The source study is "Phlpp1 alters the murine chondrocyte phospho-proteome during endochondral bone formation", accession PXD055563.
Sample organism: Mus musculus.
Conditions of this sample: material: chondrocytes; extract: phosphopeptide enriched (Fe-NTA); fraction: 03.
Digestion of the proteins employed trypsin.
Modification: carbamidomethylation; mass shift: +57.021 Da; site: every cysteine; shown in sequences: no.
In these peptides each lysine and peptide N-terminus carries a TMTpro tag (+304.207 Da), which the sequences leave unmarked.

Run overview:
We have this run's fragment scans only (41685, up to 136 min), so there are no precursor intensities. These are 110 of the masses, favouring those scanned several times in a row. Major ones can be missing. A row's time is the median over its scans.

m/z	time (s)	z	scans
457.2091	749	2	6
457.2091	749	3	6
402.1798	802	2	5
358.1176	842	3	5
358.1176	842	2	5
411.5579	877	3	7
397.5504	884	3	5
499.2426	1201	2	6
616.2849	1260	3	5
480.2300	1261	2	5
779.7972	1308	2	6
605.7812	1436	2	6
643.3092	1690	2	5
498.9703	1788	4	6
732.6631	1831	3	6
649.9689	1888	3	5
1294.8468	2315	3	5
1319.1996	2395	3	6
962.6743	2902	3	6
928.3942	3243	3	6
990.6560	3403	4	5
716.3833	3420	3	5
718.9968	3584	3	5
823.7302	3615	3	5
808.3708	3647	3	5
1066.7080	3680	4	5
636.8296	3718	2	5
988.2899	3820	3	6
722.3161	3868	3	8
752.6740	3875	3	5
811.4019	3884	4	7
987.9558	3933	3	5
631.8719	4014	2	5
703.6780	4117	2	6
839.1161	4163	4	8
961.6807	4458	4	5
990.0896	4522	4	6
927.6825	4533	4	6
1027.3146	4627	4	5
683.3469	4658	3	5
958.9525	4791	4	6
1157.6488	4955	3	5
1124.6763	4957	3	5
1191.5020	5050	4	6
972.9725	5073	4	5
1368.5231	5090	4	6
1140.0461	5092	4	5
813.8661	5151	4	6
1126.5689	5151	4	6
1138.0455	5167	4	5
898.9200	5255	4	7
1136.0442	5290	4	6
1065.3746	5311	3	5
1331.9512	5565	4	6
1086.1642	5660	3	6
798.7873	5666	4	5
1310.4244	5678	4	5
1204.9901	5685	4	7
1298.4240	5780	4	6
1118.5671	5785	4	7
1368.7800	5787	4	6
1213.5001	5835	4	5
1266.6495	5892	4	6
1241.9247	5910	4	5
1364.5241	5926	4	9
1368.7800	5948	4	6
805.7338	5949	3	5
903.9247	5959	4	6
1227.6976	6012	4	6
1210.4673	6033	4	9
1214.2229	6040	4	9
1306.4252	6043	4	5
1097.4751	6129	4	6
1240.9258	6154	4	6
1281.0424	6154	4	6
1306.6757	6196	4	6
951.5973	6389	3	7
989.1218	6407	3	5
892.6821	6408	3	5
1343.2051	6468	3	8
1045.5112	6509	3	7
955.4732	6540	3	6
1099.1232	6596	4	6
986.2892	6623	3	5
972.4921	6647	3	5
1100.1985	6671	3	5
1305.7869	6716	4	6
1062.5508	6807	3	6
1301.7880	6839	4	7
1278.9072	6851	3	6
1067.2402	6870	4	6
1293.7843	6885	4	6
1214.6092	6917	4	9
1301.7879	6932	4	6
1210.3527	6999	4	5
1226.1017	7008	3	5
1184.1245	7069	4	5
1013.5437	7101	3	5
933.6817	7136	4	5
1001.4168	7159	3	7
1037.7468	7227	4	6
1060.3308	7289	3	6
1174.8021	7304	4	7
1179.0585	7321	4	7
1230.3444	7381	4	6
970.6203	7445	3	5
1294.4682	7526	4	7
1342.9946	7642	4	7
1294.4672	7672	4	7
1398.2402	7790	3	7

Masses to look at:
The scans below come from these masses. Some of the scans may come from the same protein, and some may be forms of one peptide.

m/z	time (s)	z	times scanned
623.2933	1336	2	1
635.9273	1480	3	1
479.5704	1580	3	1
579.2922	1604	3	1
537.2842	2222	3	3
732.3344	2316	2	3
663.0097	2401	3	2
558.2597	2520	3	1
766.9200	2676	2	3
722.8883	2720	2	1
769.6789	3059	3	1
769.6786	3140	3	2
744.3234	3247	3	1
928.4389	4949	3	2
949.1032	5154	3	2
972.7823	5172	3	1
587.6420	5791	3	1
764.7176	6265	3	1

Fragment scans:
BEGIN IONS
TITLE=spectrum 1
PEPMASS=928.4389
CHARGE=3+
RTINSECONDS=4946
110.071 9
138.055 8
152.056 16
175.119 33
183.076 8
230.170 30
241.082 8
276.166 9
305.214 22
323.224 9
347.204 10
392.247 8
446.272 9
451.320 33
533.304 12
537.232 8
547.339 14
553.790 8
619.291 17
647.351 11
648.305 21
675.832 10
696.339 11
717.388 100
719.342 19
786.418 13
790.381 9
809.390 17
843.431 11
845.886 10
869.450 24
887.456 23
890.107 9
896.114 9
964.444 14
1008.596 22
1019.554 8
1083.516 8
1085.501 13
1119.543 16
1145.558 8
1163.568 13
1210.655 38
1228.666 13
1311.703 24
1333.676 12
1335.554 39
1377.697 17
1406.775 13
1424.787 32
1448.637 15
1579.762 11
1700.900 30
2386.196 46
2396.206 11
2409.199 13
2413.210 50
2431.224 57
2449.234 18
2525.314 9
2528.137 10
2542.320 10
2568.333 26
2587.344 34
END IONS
Identified fragments: 175.119 (y1+); 276.166 (y2+); 305.214 (cleaved tag); 347.204 (y3+); 392.247 (b1+); 446.272 (y4+); 533.304 (y5+); 553.790 (b4++); 696.339 (b7-H2O++); 717.388 (y7+); 786.418 (y8-H3PO4+); 790.381 (y15-H3PO4++); 887.456 (y9-H3PO4+); 1008.596 (b4-H3PO4+); 1163.568 (y11-H3PO4+); 1210.655 (b6-H3PO4+); 1311.703 (b7-H3PO4+); 1377.697 (y13-H3PO4+); 1424.787 (b8-H3PO4+); 1579.762 (y15-H3PO4+); 1700.900 (b10-H3PO4+)
ID: SKS(+79.97)DSDTLFETS(+79.97)PSSVATR
Confidence in the match: good
Could also be: S(+79.97)KSDSDTLFETS(+79.97)PSSVATR (speculative)
The site of the modification is ambiguous.

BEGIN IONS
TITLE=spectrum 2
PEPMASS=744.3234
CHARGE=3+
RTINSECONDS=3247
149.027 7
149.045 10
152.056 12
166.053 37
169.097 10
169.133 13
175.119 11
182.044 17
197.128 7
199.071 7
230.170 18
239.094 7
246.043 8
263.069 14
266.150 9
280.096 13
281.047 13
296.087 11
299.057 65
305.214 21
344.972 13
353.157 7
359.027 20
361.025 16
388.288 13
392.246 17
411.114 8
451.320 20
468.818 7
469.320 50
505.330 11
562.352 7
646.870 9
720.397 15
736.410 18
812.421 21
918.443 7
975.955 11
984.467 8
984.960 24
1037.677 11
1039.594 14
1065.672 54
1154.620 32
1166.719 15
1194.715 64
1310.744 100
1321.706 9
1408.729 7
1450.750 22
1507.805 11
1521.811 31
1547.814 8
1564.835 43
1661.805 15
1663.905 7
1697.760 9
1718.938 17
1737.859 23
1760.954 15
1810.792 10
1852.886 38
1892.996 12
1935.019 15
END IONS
Identified fragments: 166.053 (y1+); 263.069 (y2-NH3+); 280.096 (y2+); 305.214 (cleaved tag); 392.246 (b1+); 469.320 (b3++); 505.330 (b2+); 646.870 (b6-H2O++); 720.397 (b7++); 812.421 (b9-H3PO4++); 984.467 (b12-H3PO4++); 1310.744 (b6+)
ID: SLKEEDES(+79.97)DDDNM(+15.99)
Confidence in the match: firm

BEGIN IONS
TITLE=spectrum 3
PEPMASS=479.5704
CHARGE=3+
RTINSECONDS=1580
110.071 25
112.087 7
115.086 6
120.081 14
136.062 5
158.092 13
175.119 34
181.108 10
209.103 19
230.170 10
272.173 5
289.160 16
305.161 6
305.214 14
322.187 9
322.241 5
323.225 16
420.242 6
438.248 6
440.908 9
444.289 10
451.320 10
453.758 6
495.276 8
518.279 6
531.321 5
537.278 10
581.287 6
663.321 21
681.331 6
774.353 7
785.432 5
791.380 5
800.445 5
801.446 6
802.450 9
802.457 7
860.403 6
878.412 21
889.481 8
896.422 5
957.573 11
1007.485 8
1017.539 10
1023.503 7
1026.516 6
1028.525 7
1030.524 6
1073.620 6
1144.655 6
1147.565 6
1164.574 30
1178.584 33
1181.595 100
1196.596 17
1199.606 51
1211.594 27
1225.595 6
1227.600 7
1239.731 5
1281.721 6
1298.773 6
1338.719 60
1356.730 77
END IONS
Identified fragments: 112.087 (imm(R-NH3)); 120.081 (imm(F)); 158.092 (y1-NH3+); 175.119 (y1+); 305.161 (y2-NH3+); 305.214 (cleaved tag); 322.187 (y2+); 531.321 (b2-NH3+); 537.278 (y4+); 663.321 (y6-H3PO4+); 791.380 (y7-H3PO4+); 802.450 (b5-H3PO4+); 878.412 (y8-H3PO4+); 889.481 (b6-H3PO4+); 1017.539 (b7-H3PO4+)
ID: RSQGS(+79.97)SQFR
Confidence in the match: good
Could also be: RS(+79.97)QGSSQFR (speculative)
The site of the modification is ambiguous.

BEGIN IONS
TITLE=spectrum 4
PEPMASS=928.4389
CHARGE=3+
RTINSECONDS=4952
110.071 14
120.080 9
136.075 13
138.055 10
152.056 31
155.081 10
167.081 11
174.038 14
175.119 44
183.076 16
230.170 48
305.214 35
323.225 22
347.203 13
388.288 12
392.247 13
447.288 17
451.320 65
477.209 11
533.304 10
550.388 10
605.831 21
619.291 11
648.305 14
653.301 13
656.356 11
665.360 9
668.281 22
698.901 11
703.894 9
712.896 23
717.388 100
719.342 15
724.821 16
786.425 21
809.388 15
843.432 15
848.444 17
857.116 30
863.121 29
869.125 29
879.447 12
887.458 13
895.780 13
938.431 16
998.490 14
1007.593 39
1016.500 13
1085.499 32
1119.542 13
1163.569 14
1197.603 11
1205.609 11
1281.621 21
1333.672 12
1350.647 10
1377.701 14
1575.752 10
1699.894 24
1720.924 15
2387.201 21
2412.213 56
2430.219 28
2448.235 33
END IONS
The same precursor as scan 1 and at about the same time. Shared peaks include scan 1's b1+, y1+, y3+, y5+ and y7+.
Identified fragments: 120.080 (imm(F)); 175.119 (y1+); 305.214 (cleaved tag); 347.203 (y3+); 392.247 (b1+); 447.288 (b3-H3PO4++); 533.304 (y5+); 605.831 (b6-H3PO4++); 656.356 (b7-H3PO4++); 712.896 (b8-H3PO4++); 717.388 (y7+); 887.458 (y9-H3PO4+); 895.780 (p-H3PO4+++); 1016.500 (y10-H3PO4+); 1163.569 (y11-H3PO4+); 1377.701 (y13-H3PO4+)
ID: SKS(+79.97)DSDTLFETS(+79.97)PSSVATR
Confidence in the match: fair
Could also be: SKS(+79.97)DSDTLFET(+79.97)SPSSVATR (speculative); SKSDS(+79.97)DTLFETS(+79.97)PSSVATR (speculative)
The site of the modification is ambiguous.

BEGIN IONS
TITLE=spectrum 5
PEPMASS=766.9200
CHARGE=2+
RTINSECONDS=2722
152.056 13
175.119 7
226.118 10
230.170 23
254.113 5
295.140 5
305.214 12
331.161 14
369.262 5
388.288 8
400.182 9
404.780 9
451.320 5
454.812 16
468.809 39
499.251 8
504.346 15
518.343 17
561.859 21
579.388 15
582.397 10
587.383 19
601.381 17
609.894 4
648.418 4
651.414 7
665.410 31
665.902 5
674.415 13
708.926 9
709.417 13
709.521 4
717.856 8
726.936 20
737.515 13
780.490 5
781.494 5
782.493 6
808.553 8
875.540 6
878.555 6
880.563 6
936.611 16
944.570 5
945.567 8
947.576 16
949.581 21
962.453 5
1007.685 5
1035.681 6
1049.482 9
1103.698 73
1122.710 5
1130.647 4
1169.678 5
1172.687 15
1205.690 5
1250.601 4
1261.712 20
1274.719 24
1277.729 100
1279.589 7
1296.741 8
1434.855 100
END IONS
Identified fragments: 305.214 (cleaved tag); 331.161 (y3+); 400.182 (y4-H3PO4+); 499.251 (y5-H3PO4+); 518.343 (b4++); 601.381 (b6-H3PO4++); 665.410 (b7-H3PO4++); 709.521 (a1+); 737.515 (b1+); 808.553 (b2+); 936.611 (b3+); 1007.685 (a4+); 1035.681 (b4+)
ID: KAQVS(+79.97)PQS
Confidence in the match: tentative
Could also be: KAQVSPQS(+79.97) (tentative)
The site of the modification is ambiguous.

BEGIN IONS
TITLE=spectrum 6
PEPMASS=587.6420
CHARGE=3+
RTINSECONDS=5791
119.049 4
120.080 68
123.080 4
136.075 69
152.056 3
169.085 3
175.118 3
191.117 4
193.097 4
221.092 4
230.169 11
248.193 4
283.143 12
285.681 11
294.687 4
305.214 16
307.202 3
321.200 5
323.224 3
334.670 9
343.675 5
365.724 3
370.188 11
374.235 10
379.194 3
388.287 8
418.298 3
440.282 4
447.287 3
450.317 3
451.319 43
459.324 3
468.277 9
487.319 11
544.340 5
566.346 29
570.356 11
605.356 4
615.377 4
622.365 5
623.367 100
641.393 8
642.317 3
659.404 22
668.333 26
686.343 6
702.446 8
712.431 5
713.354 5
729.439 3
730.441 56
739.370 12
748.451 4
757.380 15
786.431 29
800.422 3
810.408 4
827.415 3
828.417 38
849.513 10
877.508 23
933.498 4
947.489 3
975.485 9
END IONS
Identified fragments: 120.080 (imm(F)); 136.075 (imm(Y)); 193.097 (YG-CO internal); 221.092 (YG internal); 305.214 (cleaved tag); 451.319 (y1+); 487.319 (b2-H3PO4+); 566.346 (y2+); 605.356 (y3-H2O+); 623.367 (y3+); 659.404 (b4-H3PO4+); 668.333 (b3-H2O+); 686.343 (b3+); 730.441 (b5-H3PO4+); 739.370 (b4-H2O+); 757.380 (b4+); 786.431 (y4+); 800.422 (a5+); 810.408 (b5-H2O+); 828.417 (b5+); 877.508 (b6-H3PO4+); 933.498 (y5+); 947.489 (a6+); 975.485 (b6+)
ID: S(+79.97)LTAAFYGDK
Confidence in the match: firm

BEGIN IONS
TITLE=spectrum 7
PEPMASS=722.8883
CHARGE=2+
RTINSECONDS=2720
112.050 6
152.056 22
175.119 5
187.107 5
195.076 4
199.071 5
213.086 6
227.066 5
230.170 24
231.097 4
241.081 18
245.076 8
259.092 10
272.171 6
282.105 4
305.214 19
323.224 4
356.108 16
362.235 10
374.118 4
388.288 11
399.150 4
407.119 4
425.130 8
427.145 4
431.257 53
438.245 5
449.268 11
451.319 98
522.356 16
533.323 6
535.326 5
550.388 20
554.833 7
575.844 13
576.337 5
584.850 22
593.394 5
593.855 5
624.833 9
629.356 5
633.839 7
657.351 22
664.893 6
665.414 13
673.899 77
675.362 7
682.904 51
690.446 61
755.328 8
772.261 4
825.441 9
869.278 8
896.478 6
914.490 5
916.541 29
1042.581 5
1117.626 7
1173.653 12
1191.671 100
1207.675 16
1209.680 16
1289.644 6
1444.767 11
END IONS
Identified fragments: 305.214 (cleaved tag); 362.235 (b1+); 431.257 (b2-H3PO4+); 451.319 (y1+); 522.356 (y2+); 593.394 (y3+); 657.351 (b4-H3PO4+); 673.899 (p-H3PO4++); 690.446 (y4+); 755.328 (b4+); 825.441 (b6-H3PO4+); 896.478 (b7-H3PO4+); 916.541 (y6+); 1444.767 (p+)
ID: GS(+79.97)PEPAAK
Confidence in the match: firm

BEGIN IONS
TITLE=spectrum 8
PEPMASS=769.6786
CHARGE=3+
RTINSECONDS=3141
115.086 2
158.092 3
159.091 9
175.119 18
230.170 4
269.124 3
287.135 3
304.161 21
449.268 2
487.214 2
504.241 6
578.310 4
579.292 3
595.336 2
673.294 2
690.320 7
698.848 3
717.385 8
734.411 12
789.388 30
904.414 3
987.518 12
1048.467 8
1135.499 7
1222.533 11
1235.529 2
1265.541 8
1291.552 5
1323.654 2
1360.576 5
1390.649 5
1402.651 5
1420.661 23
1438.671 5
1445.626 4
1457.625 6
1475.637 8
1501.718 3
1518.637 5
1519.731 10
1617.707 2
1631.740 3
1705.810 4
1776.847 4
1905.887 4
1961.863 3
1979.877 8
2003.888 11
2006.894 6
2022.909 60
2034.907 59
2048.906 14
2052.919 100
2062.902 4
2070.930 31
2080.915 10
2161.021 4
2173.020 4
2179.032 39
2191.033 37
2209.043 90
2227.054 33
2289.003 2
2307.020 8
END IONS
Identified fragments: 158.092 (y1-NH3+); 159.091 (imm(W)); 175.119 (y1+); 287.135 (y2-NH3+); 304.161 (y2+); 449.268 (b2+); 487.214 (y4-NH3+); 504.241 (y4+); 578.310 (b3+); 673.294 (y5-NH3+); 690.320 (y5+); 717.385 (b4-NH3+); 734.411 (b4+); 789.388 (y6+); 904.414 (y7+); 987.518 (b7-H3PO4+); 1048.467 (y9+); 1135.499 (y10+); 1222.533 (y11+); 1291.552 (y12-H3PO4+); 1420.661 (b12-H3PO4+); 1475.637 (y14-H3PO4+); 1518.637 (b12+); 1519.731 (b13-H3PO4+); 1617.707 (b13+); 1631.740 (y15-H3PO4+); 1705.810 (b14-H3PO4+); 1776.847 (b15-H3PO4+); 1905.887 (b16-H3PO4+); 2307.020 (p+)
ID: GSERPSS(+79.97)SSGSDVWAEER
Confidence in the match: fair
Could also be: GSERPS(+79.97)SSSGSDVWAEER (speculative)
The site of the modification is ambiguous.

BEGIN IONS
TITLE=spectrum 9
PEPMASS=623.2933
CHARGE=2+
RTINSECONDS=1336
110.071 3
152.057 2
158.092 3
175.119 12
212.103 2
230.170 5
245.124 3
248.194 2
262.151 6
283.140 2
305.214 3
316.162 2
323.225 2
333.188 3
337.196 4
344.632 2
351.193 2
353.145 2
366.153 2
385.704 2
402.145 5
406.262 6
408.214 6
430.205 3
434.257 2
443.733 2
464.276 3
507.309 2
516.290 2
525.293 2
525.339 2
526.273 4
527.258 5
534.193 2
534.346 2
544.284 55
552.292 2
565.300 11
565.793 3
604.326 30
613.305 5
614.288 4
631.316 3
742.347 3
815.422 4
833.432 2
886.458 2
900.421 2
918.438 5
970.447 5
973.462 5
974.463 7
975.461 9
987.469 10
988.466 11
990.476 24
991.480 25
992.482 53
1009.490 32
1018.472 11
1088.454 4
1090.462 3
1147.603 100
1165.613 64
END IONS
Identified fragments: 158.092 (y1-NH3+); 175.119 (y1+); 245.124 (y2-NH3+); 262.151 (y2+); 283.140 (PNA internal); 305.214 (cleaved tag); 316.162 (y3-NH3+); 333.188 (y3+); 406.262 (b1+); 430.205 (y4-NH3+); 507.309 (a2+); 526.273 (y5-H2O+); 527.258 (y5-NH3+); 544.284 (y5+); 604.326 (b3-H3PO4+); 613.305 (y6-H3PO4+); 614.288 (p-H2O++); 742.347 (y7-H3PO4+); 815.422 (b5-H3PO4+); 886.458 (b6-H3PO4+)
ID: TES(+79.97)PNASR
Confidence in the match: firm

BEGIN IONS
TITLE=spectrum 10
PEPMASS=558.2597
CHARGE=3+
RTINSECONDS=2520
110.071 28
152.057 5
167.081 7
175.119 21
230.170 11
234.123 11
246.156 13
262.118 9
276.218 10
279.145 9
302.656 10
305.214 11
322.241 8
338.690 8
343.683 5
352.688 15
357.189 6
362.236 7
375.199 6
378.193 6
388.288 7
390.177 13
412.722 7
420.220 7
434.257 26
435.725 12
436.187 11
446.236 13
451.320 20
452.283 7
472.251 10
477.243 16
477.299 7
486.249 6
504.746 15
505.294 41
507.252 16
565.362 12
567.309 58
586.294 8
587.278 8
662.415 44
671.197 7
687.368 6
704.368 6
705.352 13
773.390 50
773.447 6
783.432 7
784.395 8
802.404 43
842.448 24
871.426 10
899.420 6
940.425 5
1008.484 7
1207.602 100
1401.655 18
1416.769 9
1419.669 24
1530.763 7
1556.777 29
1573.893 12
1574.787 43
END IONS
Identified fragments: 110.071 (imm(H)); 175.119 (y1+); 302.656 (y6++); 305.214 (cleaved tag); 343.683 (b3-H2O++); 352.688 (b3++); 420.220 (y4+); 435.725 (b5-H3PO4++); 436.187 (b4++); 452.283 (b1+); 486.249 (b6-H3PO4++); 504.746 (y10-H3PO4++); 507.252 (y5+); 567.309 (b2+); 586.294 (y6-H2O+); 587.278 (y6-NH3+); 704.368 (b3+); 705.352 (y7+); 773.390 (b4-H3PO4+); 784.395 (y8-H2O+); 802.404 (y8+); 871.426 (y9-H3PO4+); 1008.484 (y10-H3PO4+)
ID: FDHS(+79.97)PTPSASSR
Confidence in the match: firm

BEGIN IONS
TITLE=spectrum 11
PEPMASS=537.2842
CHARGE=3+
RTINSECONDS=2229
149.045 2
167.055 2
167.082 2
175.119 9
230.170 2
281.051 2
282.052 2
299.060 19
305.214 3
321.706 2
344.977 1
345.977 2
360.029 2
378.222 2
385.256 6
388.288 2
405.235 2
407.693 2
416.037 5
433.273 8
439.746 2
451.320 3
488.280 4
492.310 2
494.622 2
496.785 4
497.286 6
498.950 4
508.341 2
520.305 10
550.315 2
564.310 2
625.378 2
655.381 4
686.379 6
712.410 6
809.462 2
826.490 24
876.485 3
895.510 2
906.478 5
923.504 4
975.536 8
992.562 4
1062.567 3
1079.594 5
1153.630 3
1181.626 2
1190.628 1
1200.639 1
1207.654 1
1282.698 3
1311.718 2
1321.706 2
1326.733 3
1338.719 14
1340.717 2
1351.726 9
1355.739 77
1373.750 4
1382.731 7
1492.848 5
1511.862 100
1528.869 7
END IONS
Identified fragments: 175.119 (y1+); 305.214 (cleaved tag); 321.706 (y5++); 385.256 (y3+); 405.235 (y7-NH3++); 433.273 (b1+); 492.310 (a2+); 496.785 (y9-H3PO4++); 520.305 (b2+); 564.310 (b8-H3PO4++); 625.378 (y5-NH3+); 686.379 (b4-H3PO4+); 712.410 (y6-NH3+); 809.462 (y7-NH3+); 826.490 (y7+); 895.510 (y8-H3PO4+); 992.562 (y9-H3PO4+); 1079.594 (y10-H3PO4+)
ID: QSPS(+79.97)PSTRPIR
Confidence in the match: firm

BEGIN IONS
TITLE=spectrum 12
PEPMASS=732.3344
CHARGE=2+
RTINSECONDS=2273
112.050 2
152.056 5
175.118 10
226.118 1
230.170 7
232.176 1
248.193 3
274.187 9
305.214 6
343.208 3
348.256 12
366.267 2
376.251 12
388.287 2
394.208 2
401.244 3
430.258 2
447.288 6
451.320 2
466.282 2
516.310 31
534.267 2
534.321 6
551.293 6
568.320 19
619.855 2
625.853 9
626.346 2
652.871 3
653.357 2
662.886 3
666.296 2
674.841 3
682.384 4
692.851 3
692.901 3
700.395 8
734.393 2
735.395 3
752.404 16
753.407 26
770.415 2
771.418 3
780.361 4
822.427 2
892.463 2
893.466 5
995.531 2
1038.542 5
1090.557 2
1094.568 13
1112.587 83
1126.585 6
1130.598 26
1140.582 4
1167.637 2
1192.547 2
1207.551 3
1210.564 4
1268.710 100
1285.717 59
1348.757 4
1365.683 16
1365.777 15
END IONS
Identified fragments: 175.118 (y1+); 274.187 (y2+); 305.214 (cleaved tag); 343.208 (y3-H3PO4+); 348.256 (a1+); 376.251 (b1+); 447.288 (b2+); 516.310 (b3-H3PO4+); 568.320 (y5-H3PO4+); 666.296 (y5+); 700.395 (b5-H3PO4+); 752.404 (y7-H3PO4+); 780.361 (b5-H2O+)
ID: AAS(+79.97)PSPQS(+79.97)VR
Confidence in the match: good

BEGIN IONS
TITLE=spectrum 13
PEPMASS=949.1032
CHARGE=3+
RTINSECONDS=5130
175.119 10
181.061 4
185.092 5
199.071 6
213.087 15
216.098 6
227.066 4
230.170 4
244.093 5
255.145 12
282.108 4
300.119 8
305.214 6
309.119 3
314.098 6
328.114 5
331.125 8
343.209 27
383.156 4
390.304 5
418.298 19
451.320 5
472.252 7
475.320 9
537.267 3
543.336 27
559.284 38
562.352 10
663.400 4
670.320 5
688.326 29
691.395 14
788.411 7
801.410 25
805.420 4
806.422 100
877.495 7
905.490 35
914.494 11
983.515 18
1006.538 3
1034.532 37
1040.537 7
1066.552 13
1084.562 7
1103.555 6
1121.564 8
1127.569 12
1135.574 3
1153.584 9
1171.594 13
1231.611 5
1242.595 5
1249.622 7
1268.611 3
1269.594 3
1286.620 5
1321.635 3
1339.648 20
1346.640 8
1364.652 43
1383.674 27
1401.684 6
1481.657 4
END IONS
Identified fragments: 175.119 (y1+); 185.092 (DP-CO internal); 213.087 (DP internal); 216.098 (SQ internal); 244.093 (QD internal); 255.145 (y2-NH3+); 282.108 (PDS-H2O internal); 300.119 (PDS internal); 305.214 (cleaved tag); 328.114 (DPD internal); 331.125 (SQD internal); 343.209 (y3+); 390.304 (a1+); 418.298 (b1+); 472.252 (y4+); 475.320 (b2+); 559.284 (y5+); 562.352 (b3+); 663.400 (a4+); 670.320 (y6-H2O+); 688.326 (y6+); 691.395 (b4+); 788.411 (b5-H2O+); 801.410 (y7+); 806.422 (b5+); 877.495 (a6+); 905.490 (b6+); 914.494 (y8+); 983.515 (y9-H3PO4+); 1006.538 (a7+); 1034.532 (b7+); 1084.562 (y10-H3PO4+); 1103.555 (b8-H2O+); 1121.564 (b8+); 1171.594 (y11-H3PO4+); 1231.611 (b9-H2O+); 1249.622 (b9+); 1286.620 (y12-H3PO4+); 1346.640 (b10-H2O+); 1364.652 (b10+); 1383.674 (y13-H3PO4+); 1481.657 (y13+)
ID: LGSEDVESQDPDSTS(+79.97)LLESEAPR
Confidence in the match: good

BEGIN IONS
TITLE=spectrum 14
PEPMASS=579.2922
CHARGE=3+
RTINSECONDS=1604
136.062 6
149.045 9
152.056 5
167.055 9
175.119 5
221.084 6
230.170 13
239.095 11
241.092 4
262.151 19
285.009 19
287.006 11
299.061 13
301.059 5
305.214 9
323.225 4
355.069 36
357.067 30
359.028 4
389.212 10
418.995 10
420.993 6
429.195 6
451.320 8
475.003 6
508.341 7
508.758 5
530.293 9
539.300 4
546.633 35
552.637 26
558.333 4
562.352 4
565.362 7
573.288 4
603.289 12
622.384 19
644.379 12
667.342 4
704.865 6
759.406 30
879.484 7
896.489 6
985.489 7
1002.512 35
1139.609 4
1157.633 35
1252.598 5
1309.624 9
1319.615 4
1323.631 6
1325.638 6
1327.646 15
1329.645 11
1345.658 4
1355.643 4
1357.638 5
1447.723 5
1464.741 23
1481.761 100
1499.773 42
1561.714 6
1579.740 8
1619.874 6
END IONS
Identified fragments: 305.214 (cleaved tag); 429.195 (b4++); 451.320 (y1+); 508.341 (y2+); 508.758 (b6-H3PO4++); 546.633 (p-H3PO4+++); 558.333 (b2-NH3+); 565.362 (y3+); 573.288 (p-H2O+++); 622.384 (y4+); 644.379 (b3-H3PO4+); 759.406 (b4-H3PO4+); 879.484 (y6+)
ID: RNS(+79.97)DQEGGGK
Confidence in the match: firm

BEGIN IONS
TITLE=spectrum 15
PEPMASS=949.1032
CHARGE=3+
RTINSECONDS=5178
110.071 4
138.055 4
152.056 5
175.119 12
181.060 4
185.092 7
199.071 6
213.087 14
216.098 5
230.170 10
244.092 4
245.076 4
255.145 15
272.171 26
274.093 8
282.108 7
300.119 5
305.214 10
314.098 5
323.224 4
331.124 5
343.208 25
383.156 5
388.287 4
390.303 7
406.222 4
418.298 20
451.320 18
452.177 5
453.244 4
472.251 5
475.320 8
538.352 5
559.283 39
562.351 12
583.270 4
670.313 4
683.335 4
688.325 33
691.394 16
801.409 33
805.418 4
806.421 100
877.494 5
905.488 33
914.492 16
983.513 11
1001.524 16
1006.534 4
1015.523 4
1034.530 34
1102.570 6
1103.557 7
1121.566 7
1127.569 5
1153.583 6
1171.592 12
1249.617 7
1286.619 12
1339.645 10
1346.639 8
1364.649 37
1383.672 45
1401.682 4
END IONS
The same precursor as scan 13. A modification may sit on another residue here, which would move the fragments between the two sites. Shared peaks include that scan's b10+, y1+, y3+, y4+, y5+, y6+, y7+ and y8+.
Identified fragments: 175.119 (y1+); 185.092 (DP-CO internal); 213.087 (DP internal); 216.098 (SQ internal); 244.092 (QD internal); 245.076 (ED internal); 255.145 (y2-NH3+); 272.171 (y2+); 305.214 (cleaved tag); 331.124 (SQD internal); 343.208 (y3+); 390.303 (a1+); 418.298 (b1+); 472.251 (y4+); 475.320 (b2+); 559.283 (y5+); 562.351 (b3+); 670.313 (y6-H2O+); 688.325 (y6+); 691.394 (b4+); 801.409 (y7+); 806.421 (b5+); 877.494 (a6+); 905.488 (b6+); 914.492 (y8+); 983.513 (y9-H2O+); 1001.524 (y9+); 1006.534 (a7+); 1034.530 (b7+); 1102.570 (y10+); 1103.557 (b8-H2O+); 1121.566 (b8+); 1171.592 (y11-H3PO4+); 1249.617 (b9+); 1286.619 (y12-H3PO4+); 1346.639 (b10-H2O+); 1364.649 (b10+); 1383.672 (y13-H3PO4+)
ID: LGSEDVESQDPDS(+79.97)TSLLESEAPR
Confidence in the match: good

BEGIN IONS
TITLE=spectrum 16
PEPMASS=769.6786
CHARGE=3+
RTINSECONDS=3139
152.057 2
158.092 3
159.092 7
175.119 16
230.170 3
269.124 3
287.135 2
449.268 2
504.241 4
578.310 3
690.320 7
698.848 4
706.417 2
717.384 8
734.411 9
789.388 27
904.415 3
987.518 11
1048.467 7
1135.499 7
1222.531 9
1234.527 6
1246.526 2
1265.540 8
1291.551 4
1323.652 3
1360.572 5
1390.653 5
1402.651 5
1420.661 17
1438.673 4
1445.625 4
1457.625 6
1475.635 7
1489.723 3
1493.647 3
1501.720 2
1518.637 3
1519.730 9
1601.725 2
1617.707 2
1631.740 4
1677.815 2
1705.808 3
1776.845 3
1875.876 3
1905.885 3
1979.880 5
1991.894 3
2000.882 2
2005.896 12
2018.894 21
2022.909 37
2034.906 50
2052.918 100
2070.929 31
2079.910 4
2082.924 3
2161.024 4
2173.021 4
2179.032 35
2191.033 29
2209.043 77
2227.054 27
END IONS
Identified fragments: 158.092 (y1-NH3+); 159.092 (imm(W)); 175.119 (y1+); 287.135 (y2-NH3+); 449.268 (b2+); 504.241 (y4+); 578.310 (b3+); 690.320 (y5+); 706.417 (a4+); 717.384 (b4-NH3+); 734.411 (b4+); 789.388 (y6+); 904.415 (y7+); 987.518 (b7-H3PO4+); 1048.467 (y9+); 1135.499 (y10+); 1222.531 (y11+); 1291.551 (y12-H3PO4+); 1420.661 (b12-H3PO4+); 1475.635 (y14-H3PO4+); 1518.637 (b12+); 1519.730 (b13-H3PO4+); 1617.707 (b13+); 1631.740 (y15-H3PO4+); 1705.808 (b14-H3PO4+); 1776.845 (b15-H3PO4+); 1905.885 (b16-H3PO4+)
ID: GSERPSS(+79.97)SSGSDVWAEER
Confidence in the match: fair
Could also be: GSERPS(+79.97)SSSGSDVWAEER (speculative)
The site of the modification is ambiguous.

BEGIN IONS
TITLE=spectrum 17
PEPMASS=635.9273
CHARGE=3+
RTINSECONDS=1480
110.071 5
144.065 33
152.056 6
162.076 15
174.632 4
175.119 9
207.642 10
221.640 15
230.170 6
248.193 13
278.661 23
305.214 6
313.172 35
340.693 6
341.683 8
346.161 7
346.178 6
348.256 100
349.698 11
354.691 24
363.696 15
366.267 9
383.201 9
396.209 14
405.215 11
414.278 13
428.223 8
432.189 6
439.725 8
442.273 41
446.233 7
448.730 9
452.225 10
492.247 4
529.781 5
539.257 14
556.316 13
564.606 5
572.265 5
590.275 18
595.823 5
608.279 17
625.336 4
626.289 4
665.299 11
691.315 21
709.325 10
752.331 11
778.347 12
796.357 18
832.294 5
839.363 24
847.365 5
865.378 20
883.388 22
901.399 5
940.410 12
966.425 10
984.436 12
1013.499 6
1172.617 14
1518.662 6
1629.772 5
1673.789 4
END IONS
Identified fragments: 110.071 (imm(H)); 175.119 (y1+); 221.640 (b1++); 278.661 (b2++); 305.214 (cleaved tag); 313.172 (b3-H3PO4++); 363.696 (b4-H3PO4++); 414.278 (a1+); 442.273 (b1+); 452.225 (y4+); 539.257 (y5+); 556.316 (b2+); 608.279 (y6-H3PO4+); 625.336 (b3-H3PO4+); 709.325 (y7-H3PO4+); 796.357 (y8-H3PO4+); 883.388 (y9-H3PO4+); 984.436 (y10-H3PO4+)
ID: HNS(+79.97)TTSSTS(+79.97)SGGYR
Confidence in the match: tentative
Could also be: HNS(+79.97)TTSST(+79.97)SSGGYR (tentative); HNS(+79.97)TTSS(+79.97)TSSGGYR (speculative)
The site of the modification is ambiguous.

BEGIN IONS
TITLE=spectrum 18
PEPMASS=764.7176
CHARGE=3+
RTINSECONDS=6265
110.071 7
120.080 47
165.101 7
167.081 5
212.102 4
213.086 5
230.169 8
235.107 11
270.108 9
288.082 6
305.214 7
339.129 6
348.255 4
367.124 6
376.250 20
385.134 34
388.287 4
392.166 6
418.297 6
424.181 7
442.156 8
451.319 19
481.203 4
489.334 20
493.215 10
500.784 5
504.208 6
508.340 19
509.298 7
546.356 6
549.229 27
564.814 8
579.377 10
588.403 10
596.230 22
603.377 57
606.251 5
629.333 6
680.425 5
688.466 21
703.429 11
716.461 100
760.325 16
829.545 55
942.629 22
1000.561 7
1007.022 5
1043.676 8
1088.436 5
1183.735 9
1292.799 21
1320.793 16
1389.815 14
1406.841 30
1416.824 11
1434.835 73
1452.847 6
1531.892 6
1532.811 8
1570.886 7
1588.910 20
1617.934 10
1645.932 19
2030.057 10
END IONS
Identified fragments: 120.080 (imm(F)); 305.214 (cleaved tag); 348.255 (a1+); 376.250 (b1+); 451.319 (y1+); 489.334 (b2+); 508.340 (y2+); 603.377 (b3+); 688.466 (a4+); 716.461 (b4+); 829.545 (b5+)
ID: ALNILQS(+79.97)T(+79.97)NM(+15.99)AFGK
Confidence in the match: fair

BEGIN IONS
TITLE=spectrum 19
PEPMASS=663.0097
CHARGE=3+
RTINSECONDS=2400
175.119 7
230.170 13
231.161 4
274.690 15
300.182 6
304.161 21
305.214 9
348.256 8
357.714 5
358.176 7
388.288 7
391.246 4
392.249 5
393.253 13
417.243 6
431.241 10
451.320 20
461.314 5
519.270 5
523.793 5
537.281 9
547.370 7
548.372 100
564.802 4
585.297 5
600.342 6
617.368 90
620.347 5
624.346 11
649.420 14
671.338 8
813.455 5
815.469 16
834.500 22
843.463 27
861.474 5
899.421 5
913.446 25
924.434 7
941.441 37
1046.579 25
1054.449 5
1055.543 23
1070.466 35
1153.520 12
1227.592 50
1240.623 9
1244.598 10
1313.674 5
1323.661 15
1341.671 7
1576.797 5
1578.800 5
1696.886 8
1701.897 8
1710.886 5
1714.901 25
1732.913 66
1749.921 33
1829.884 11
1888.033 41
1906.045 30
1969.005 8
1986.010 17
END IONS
Identified fragments: 231.161 (b1++); 274.690 (y2++); 305.214 (cleaved tag); 357.714 (b4-H3PO4++); 358.176 (b3++); 451.320 (y1+); 461.314 (b1+); 523.793 (y8++); 548.372 (y2+); 585.297 (b9-H3PO4++); 617.368 (b3-H3PO4+); 649.420 (y3+); 671.338 (b11-H3PO4++); 834.500 (y6+); 843.463 (b5-H3PO4+); 913.446 (a5+); 941.441 (b5+); 1046.579 (y8+); 1055.543 (b7-H3PO4+); 1153.520 (b7+); 1240.623 (b10-H3PO4+); 1341.671 (b11-H3PO4+)
ID: RSS(+79.97)PEPDGGATPK
Confidence in the match: good
Could also be: RS(+79.97)SPEPDGGATPK (speculative)
The site of the modification is ambiguous.

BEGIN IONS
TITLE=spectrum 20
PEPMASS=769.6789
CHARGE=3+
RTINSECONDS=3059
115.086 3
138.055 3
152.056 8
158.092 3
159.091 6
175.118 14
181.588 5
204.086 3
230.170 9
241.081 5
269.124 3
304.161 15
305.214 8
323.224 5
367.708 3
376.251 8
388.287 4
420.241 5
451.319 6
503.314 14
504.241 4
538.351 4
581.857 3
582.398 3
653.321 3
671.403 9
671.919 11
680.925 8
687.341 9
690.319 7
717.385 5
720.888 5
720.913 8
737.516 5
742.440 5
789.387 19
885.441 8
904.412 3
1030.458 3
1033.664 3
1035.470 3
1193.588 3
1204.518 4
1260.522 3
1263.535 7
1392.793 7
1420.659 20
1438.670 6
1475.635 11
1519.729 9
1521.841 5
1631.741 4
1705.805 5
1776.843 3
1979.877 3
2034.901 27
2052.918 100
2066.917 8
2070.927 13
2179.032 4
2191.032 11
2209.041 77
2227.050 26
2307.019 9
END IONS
Identified fragments: 158.092 (y1-NH3+); 159.091 (imm(W)); 175.118 (y1+); 304.161 (y2+); 305.214 (cleaved tag); 367.708 (b4++); 504.241 (y4+); 653.321 (b11-H3PO4++); 690.319 (y5+); 717.385 (b4-NH3+); 789.387 (y6+); 904.412 (y7+); 1030.458 (y9-H3PO4+); 1204.518 (y11-H3PO4+); 1420.659 (b12-H3PO4+); 1475.635 (y14-H3PO4+); 1519.729 (b13-H3PO4+); 1631.741 (y15-H3PO4+); 1705.805 (b14-H3PO4+); 1776.843 (b15-H3PO4+); 2307.019 (p+)
ID: GSERPSSSSGS(+79.97)DVWAEER
Confidence in the match: tentative
Could also be: GSERPSSSS(+79.97)GSDVWAEER (speculative); GSERPSSS(+79.97)SGSDVWAEER (speculative); GSERPSS(+79.97)SSGSDVWAEER (speculative)
The site of the modification is ambiguous.

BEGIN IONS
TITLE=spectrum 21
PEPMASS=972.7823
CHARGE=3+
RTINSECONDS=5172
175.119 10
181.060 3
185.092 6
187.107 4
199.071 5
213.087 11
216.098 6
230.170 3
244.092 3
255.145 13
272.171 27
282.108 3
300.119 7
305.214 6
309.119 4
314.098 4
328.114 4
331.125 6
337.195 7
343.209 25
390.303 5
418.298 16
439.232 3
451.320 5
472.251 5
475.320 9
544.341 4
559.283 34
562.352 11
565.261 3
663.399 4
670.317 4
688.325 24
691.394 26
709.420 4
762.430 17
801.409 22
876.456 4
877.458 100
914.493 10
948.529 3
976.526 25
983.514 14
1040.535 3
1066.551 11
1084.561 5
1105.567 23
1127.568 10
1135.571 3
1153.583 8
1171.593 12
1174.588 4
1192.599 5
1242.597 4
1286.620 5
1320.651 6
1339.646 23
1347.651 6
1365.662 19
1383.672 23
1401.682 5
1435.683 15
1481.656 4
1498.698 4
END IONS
Identified fragments: 175.119 (y1+); 185.092 (DP-CO internal); 213.087 (DP internal); 216.098 (SQ internal); 244.092 (QD internal); 255.145 (y2-NH3+); 272.171 (y2+); 282.108 (PDS-H2O internal); 300.119 (PDS internal); 305.214 (cleaved tag); 328.114 (DPD internal); 331.125 (SQD internal); 343.209 (y3+); 390.303 (a1+); 418.298 (b1+); 472.251 (y4+); 475.320 (b2+); 544.341 (b3-H2O+); 559.283 (y5+); 562.352 (b3+); 663.399 (a4+); 670.317 (y6-H2O+); 688.325 (y6+); 691.394 (b4+); 762.430 (b5+); 801.409 (y7+); 877.458 (b6+); 914.493 (y8+); 948.529 (a7+); 976.526 (b7+); 983.514 (y9-H3PO4+); 1084.561 (y10-H3PO4+); 1105.567 (b8+); 1171.593 (y11-H3PO4+); 1174.588 (b9-H2O+); 1192.599 (b9+); 1286.620 (y12-H3PO4+); 1320.651 (b10+); 1383.672 (y13-H3PO4+); 1435.683 (b11+); 1481.656 (y13+); 1498.698 (y14-H3PO4+)
ID: LGSEADVESQDPDSTS(+79.97)LLESEAPR
Confidence in the match: good
Could also be: LGSEADVESQDPDST(+79.97)SLLESEAPR (speculative)
The site of the modification is ambiguous.

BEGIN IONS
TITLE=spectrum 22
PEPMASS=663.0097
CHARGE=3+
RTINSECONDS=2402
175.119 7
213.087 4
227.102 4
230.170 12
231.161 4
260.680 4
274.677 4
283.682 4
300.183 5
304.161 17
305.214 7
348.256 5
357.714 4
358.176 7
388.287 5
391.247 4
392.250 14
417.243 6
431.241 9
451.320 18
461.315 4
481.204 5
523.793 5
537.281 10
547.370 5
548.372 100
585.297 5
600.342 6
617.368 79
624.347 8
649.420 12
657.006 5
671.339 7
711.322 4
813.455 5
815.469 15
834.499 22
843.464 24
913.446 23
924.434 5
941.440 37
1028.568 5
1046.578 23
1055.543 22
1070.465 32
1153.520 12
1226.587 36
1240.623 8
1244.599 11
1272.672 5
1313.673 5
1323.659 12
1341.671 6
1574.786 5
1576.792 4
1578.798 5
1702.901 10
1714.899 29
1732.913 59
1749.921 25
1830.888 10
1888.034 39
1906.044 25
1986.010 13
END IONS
Same precursor as scan 19 and at about the same time. The peaks in common include that scan's b5+, b7+, y1+, y2+, y3+, y6+, y8+ and y8++.
Identified fragments: 213.087 (PD internal); 227.102 (PE internal); 231.161 (b1++); 274.677 (b2++); 305.214 (cleaved tag); 357.714 (b4-H3PO4++); 358.176 (b3++); 451.320 (y1+); 461.315 (b1+); 523.793 (y8++); 548.372 (y2+); 585.297 (b9-H3PO4++); 617.368 (b3-H3PO4+); 649.420 (y3+); 657.006 (p-H2O+++); 671.339 (b11-H3PO4++); 711.322 (b11-H2O++); 834.499 (y6+); 843.464 (b5-H3PO4+); 913.446 (a5+); 941.440 (b5+); 1028.568 (y8-H2O+); 1046.578 (y8+); 1055.543 (b7-H3PO4+); 1153.520 (b7+); 1240.623 (b10-H3PO4+); 1272.672 (y10+); 1341.671 (b11-H3PO4+)
ID: RSS(+79.97)PEPDGGATPK
Confidence in the match: good
Could also be: RS(+79.97)SPEPDGGATPK (speculative)
The site of the modification is ambiguous.

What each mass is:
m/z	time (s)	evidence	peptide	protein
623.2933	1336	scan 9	TES(+79.97)PNASR	Bltp1
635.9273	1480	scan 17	HNS(+79.97)TTSSTS(+79.97)SGGYR (site uncertain)	Abi1
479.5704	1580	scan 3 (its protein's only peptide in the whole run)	RSQGS(+79.97)SQFR (site uncertain)	Ppp2r5a (rests on one peptide)
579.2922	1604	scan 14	RNS(+79.97)DQEGGGK	Srrm1
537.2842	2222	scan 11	QSPS(+79.97)PSTRPIR	Srrm1
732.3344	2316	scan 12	AAS(+79.97)PSPQS(+79.97)VR	Srrm1
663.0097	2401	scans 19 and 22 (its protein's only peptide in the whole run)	RSS(+79.97)PEPDGGATPK (site uncertain)	Sh2b2 (rests on one peptide)
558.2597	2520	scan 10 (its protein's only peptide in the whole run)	FDHS(+79.97)PTPSASSR	Clock (rests on one peptide)
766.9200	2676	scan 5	KAQVS(+79.97)PQS (site uncertain)	Srrm1
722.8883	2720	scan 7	GS(+79.97)PEPAAK	Srrm1
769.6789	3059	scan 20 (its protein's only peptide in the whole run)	GSERPSSSSGS(+79.97)DVWAEER (site uncertain)	Tdrd3 (rests on one peptide)
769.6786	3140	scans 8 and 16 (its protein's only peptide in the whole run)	GSERPSS(+79.97)SSGSDVWAEER (site uncertain)	Tdrd3 (rests on one peptide)
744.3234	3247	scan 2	SLKEEDES(+79.97)DDDNM(+15.99)	Psma3
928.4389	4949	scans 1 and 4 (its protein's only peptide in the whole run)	SKS(+79.97)DSDTLFETS(+79.97)PSSVATR (site uncertain)	Dnmt1 (rests on one peptide)
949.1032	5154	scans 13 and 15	LGSEDVESQDPDS(+79.97)TSLLESEAPR	Trim47
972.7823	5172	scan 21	LGSEADVESQDPDSTS(+79.97)LLESEAPR (site uncertain)	a variant or close relative of Trim47
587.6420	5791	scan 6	S(+79.97)LTAAFYGDK	Bltp1
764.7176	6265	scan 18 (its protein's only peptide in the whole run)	ALNILQS(+79.97)T(+79.97)NM(+15.99)AFGK (uncertain)	Rfc5, if the peptide is right (rests on one peptide)

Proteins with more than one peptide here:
- Scans 5, 7, 11, 12 and 14: 5 peptides of Serine/arginine repetitive matrix protein 1 (Srrm1, Q52KI8). These scans cover residues 730-740, 777-786, 796-803, 841-850 and 939-946 of its 946 residues.
- Scans 6 and 9: 2 peptides of Bridge-like lipid transfer protein family member 1 (Bltp1, A2AAE1). These scans cover residues 1323-1332 and 3892-3899 of its 5005 residues.
- Scans 13, 15 and 21: 2 peptides of E3 ubiquitin-protein ligase TRIM47 (Trim47, Q8C0E3) or of its close relatives.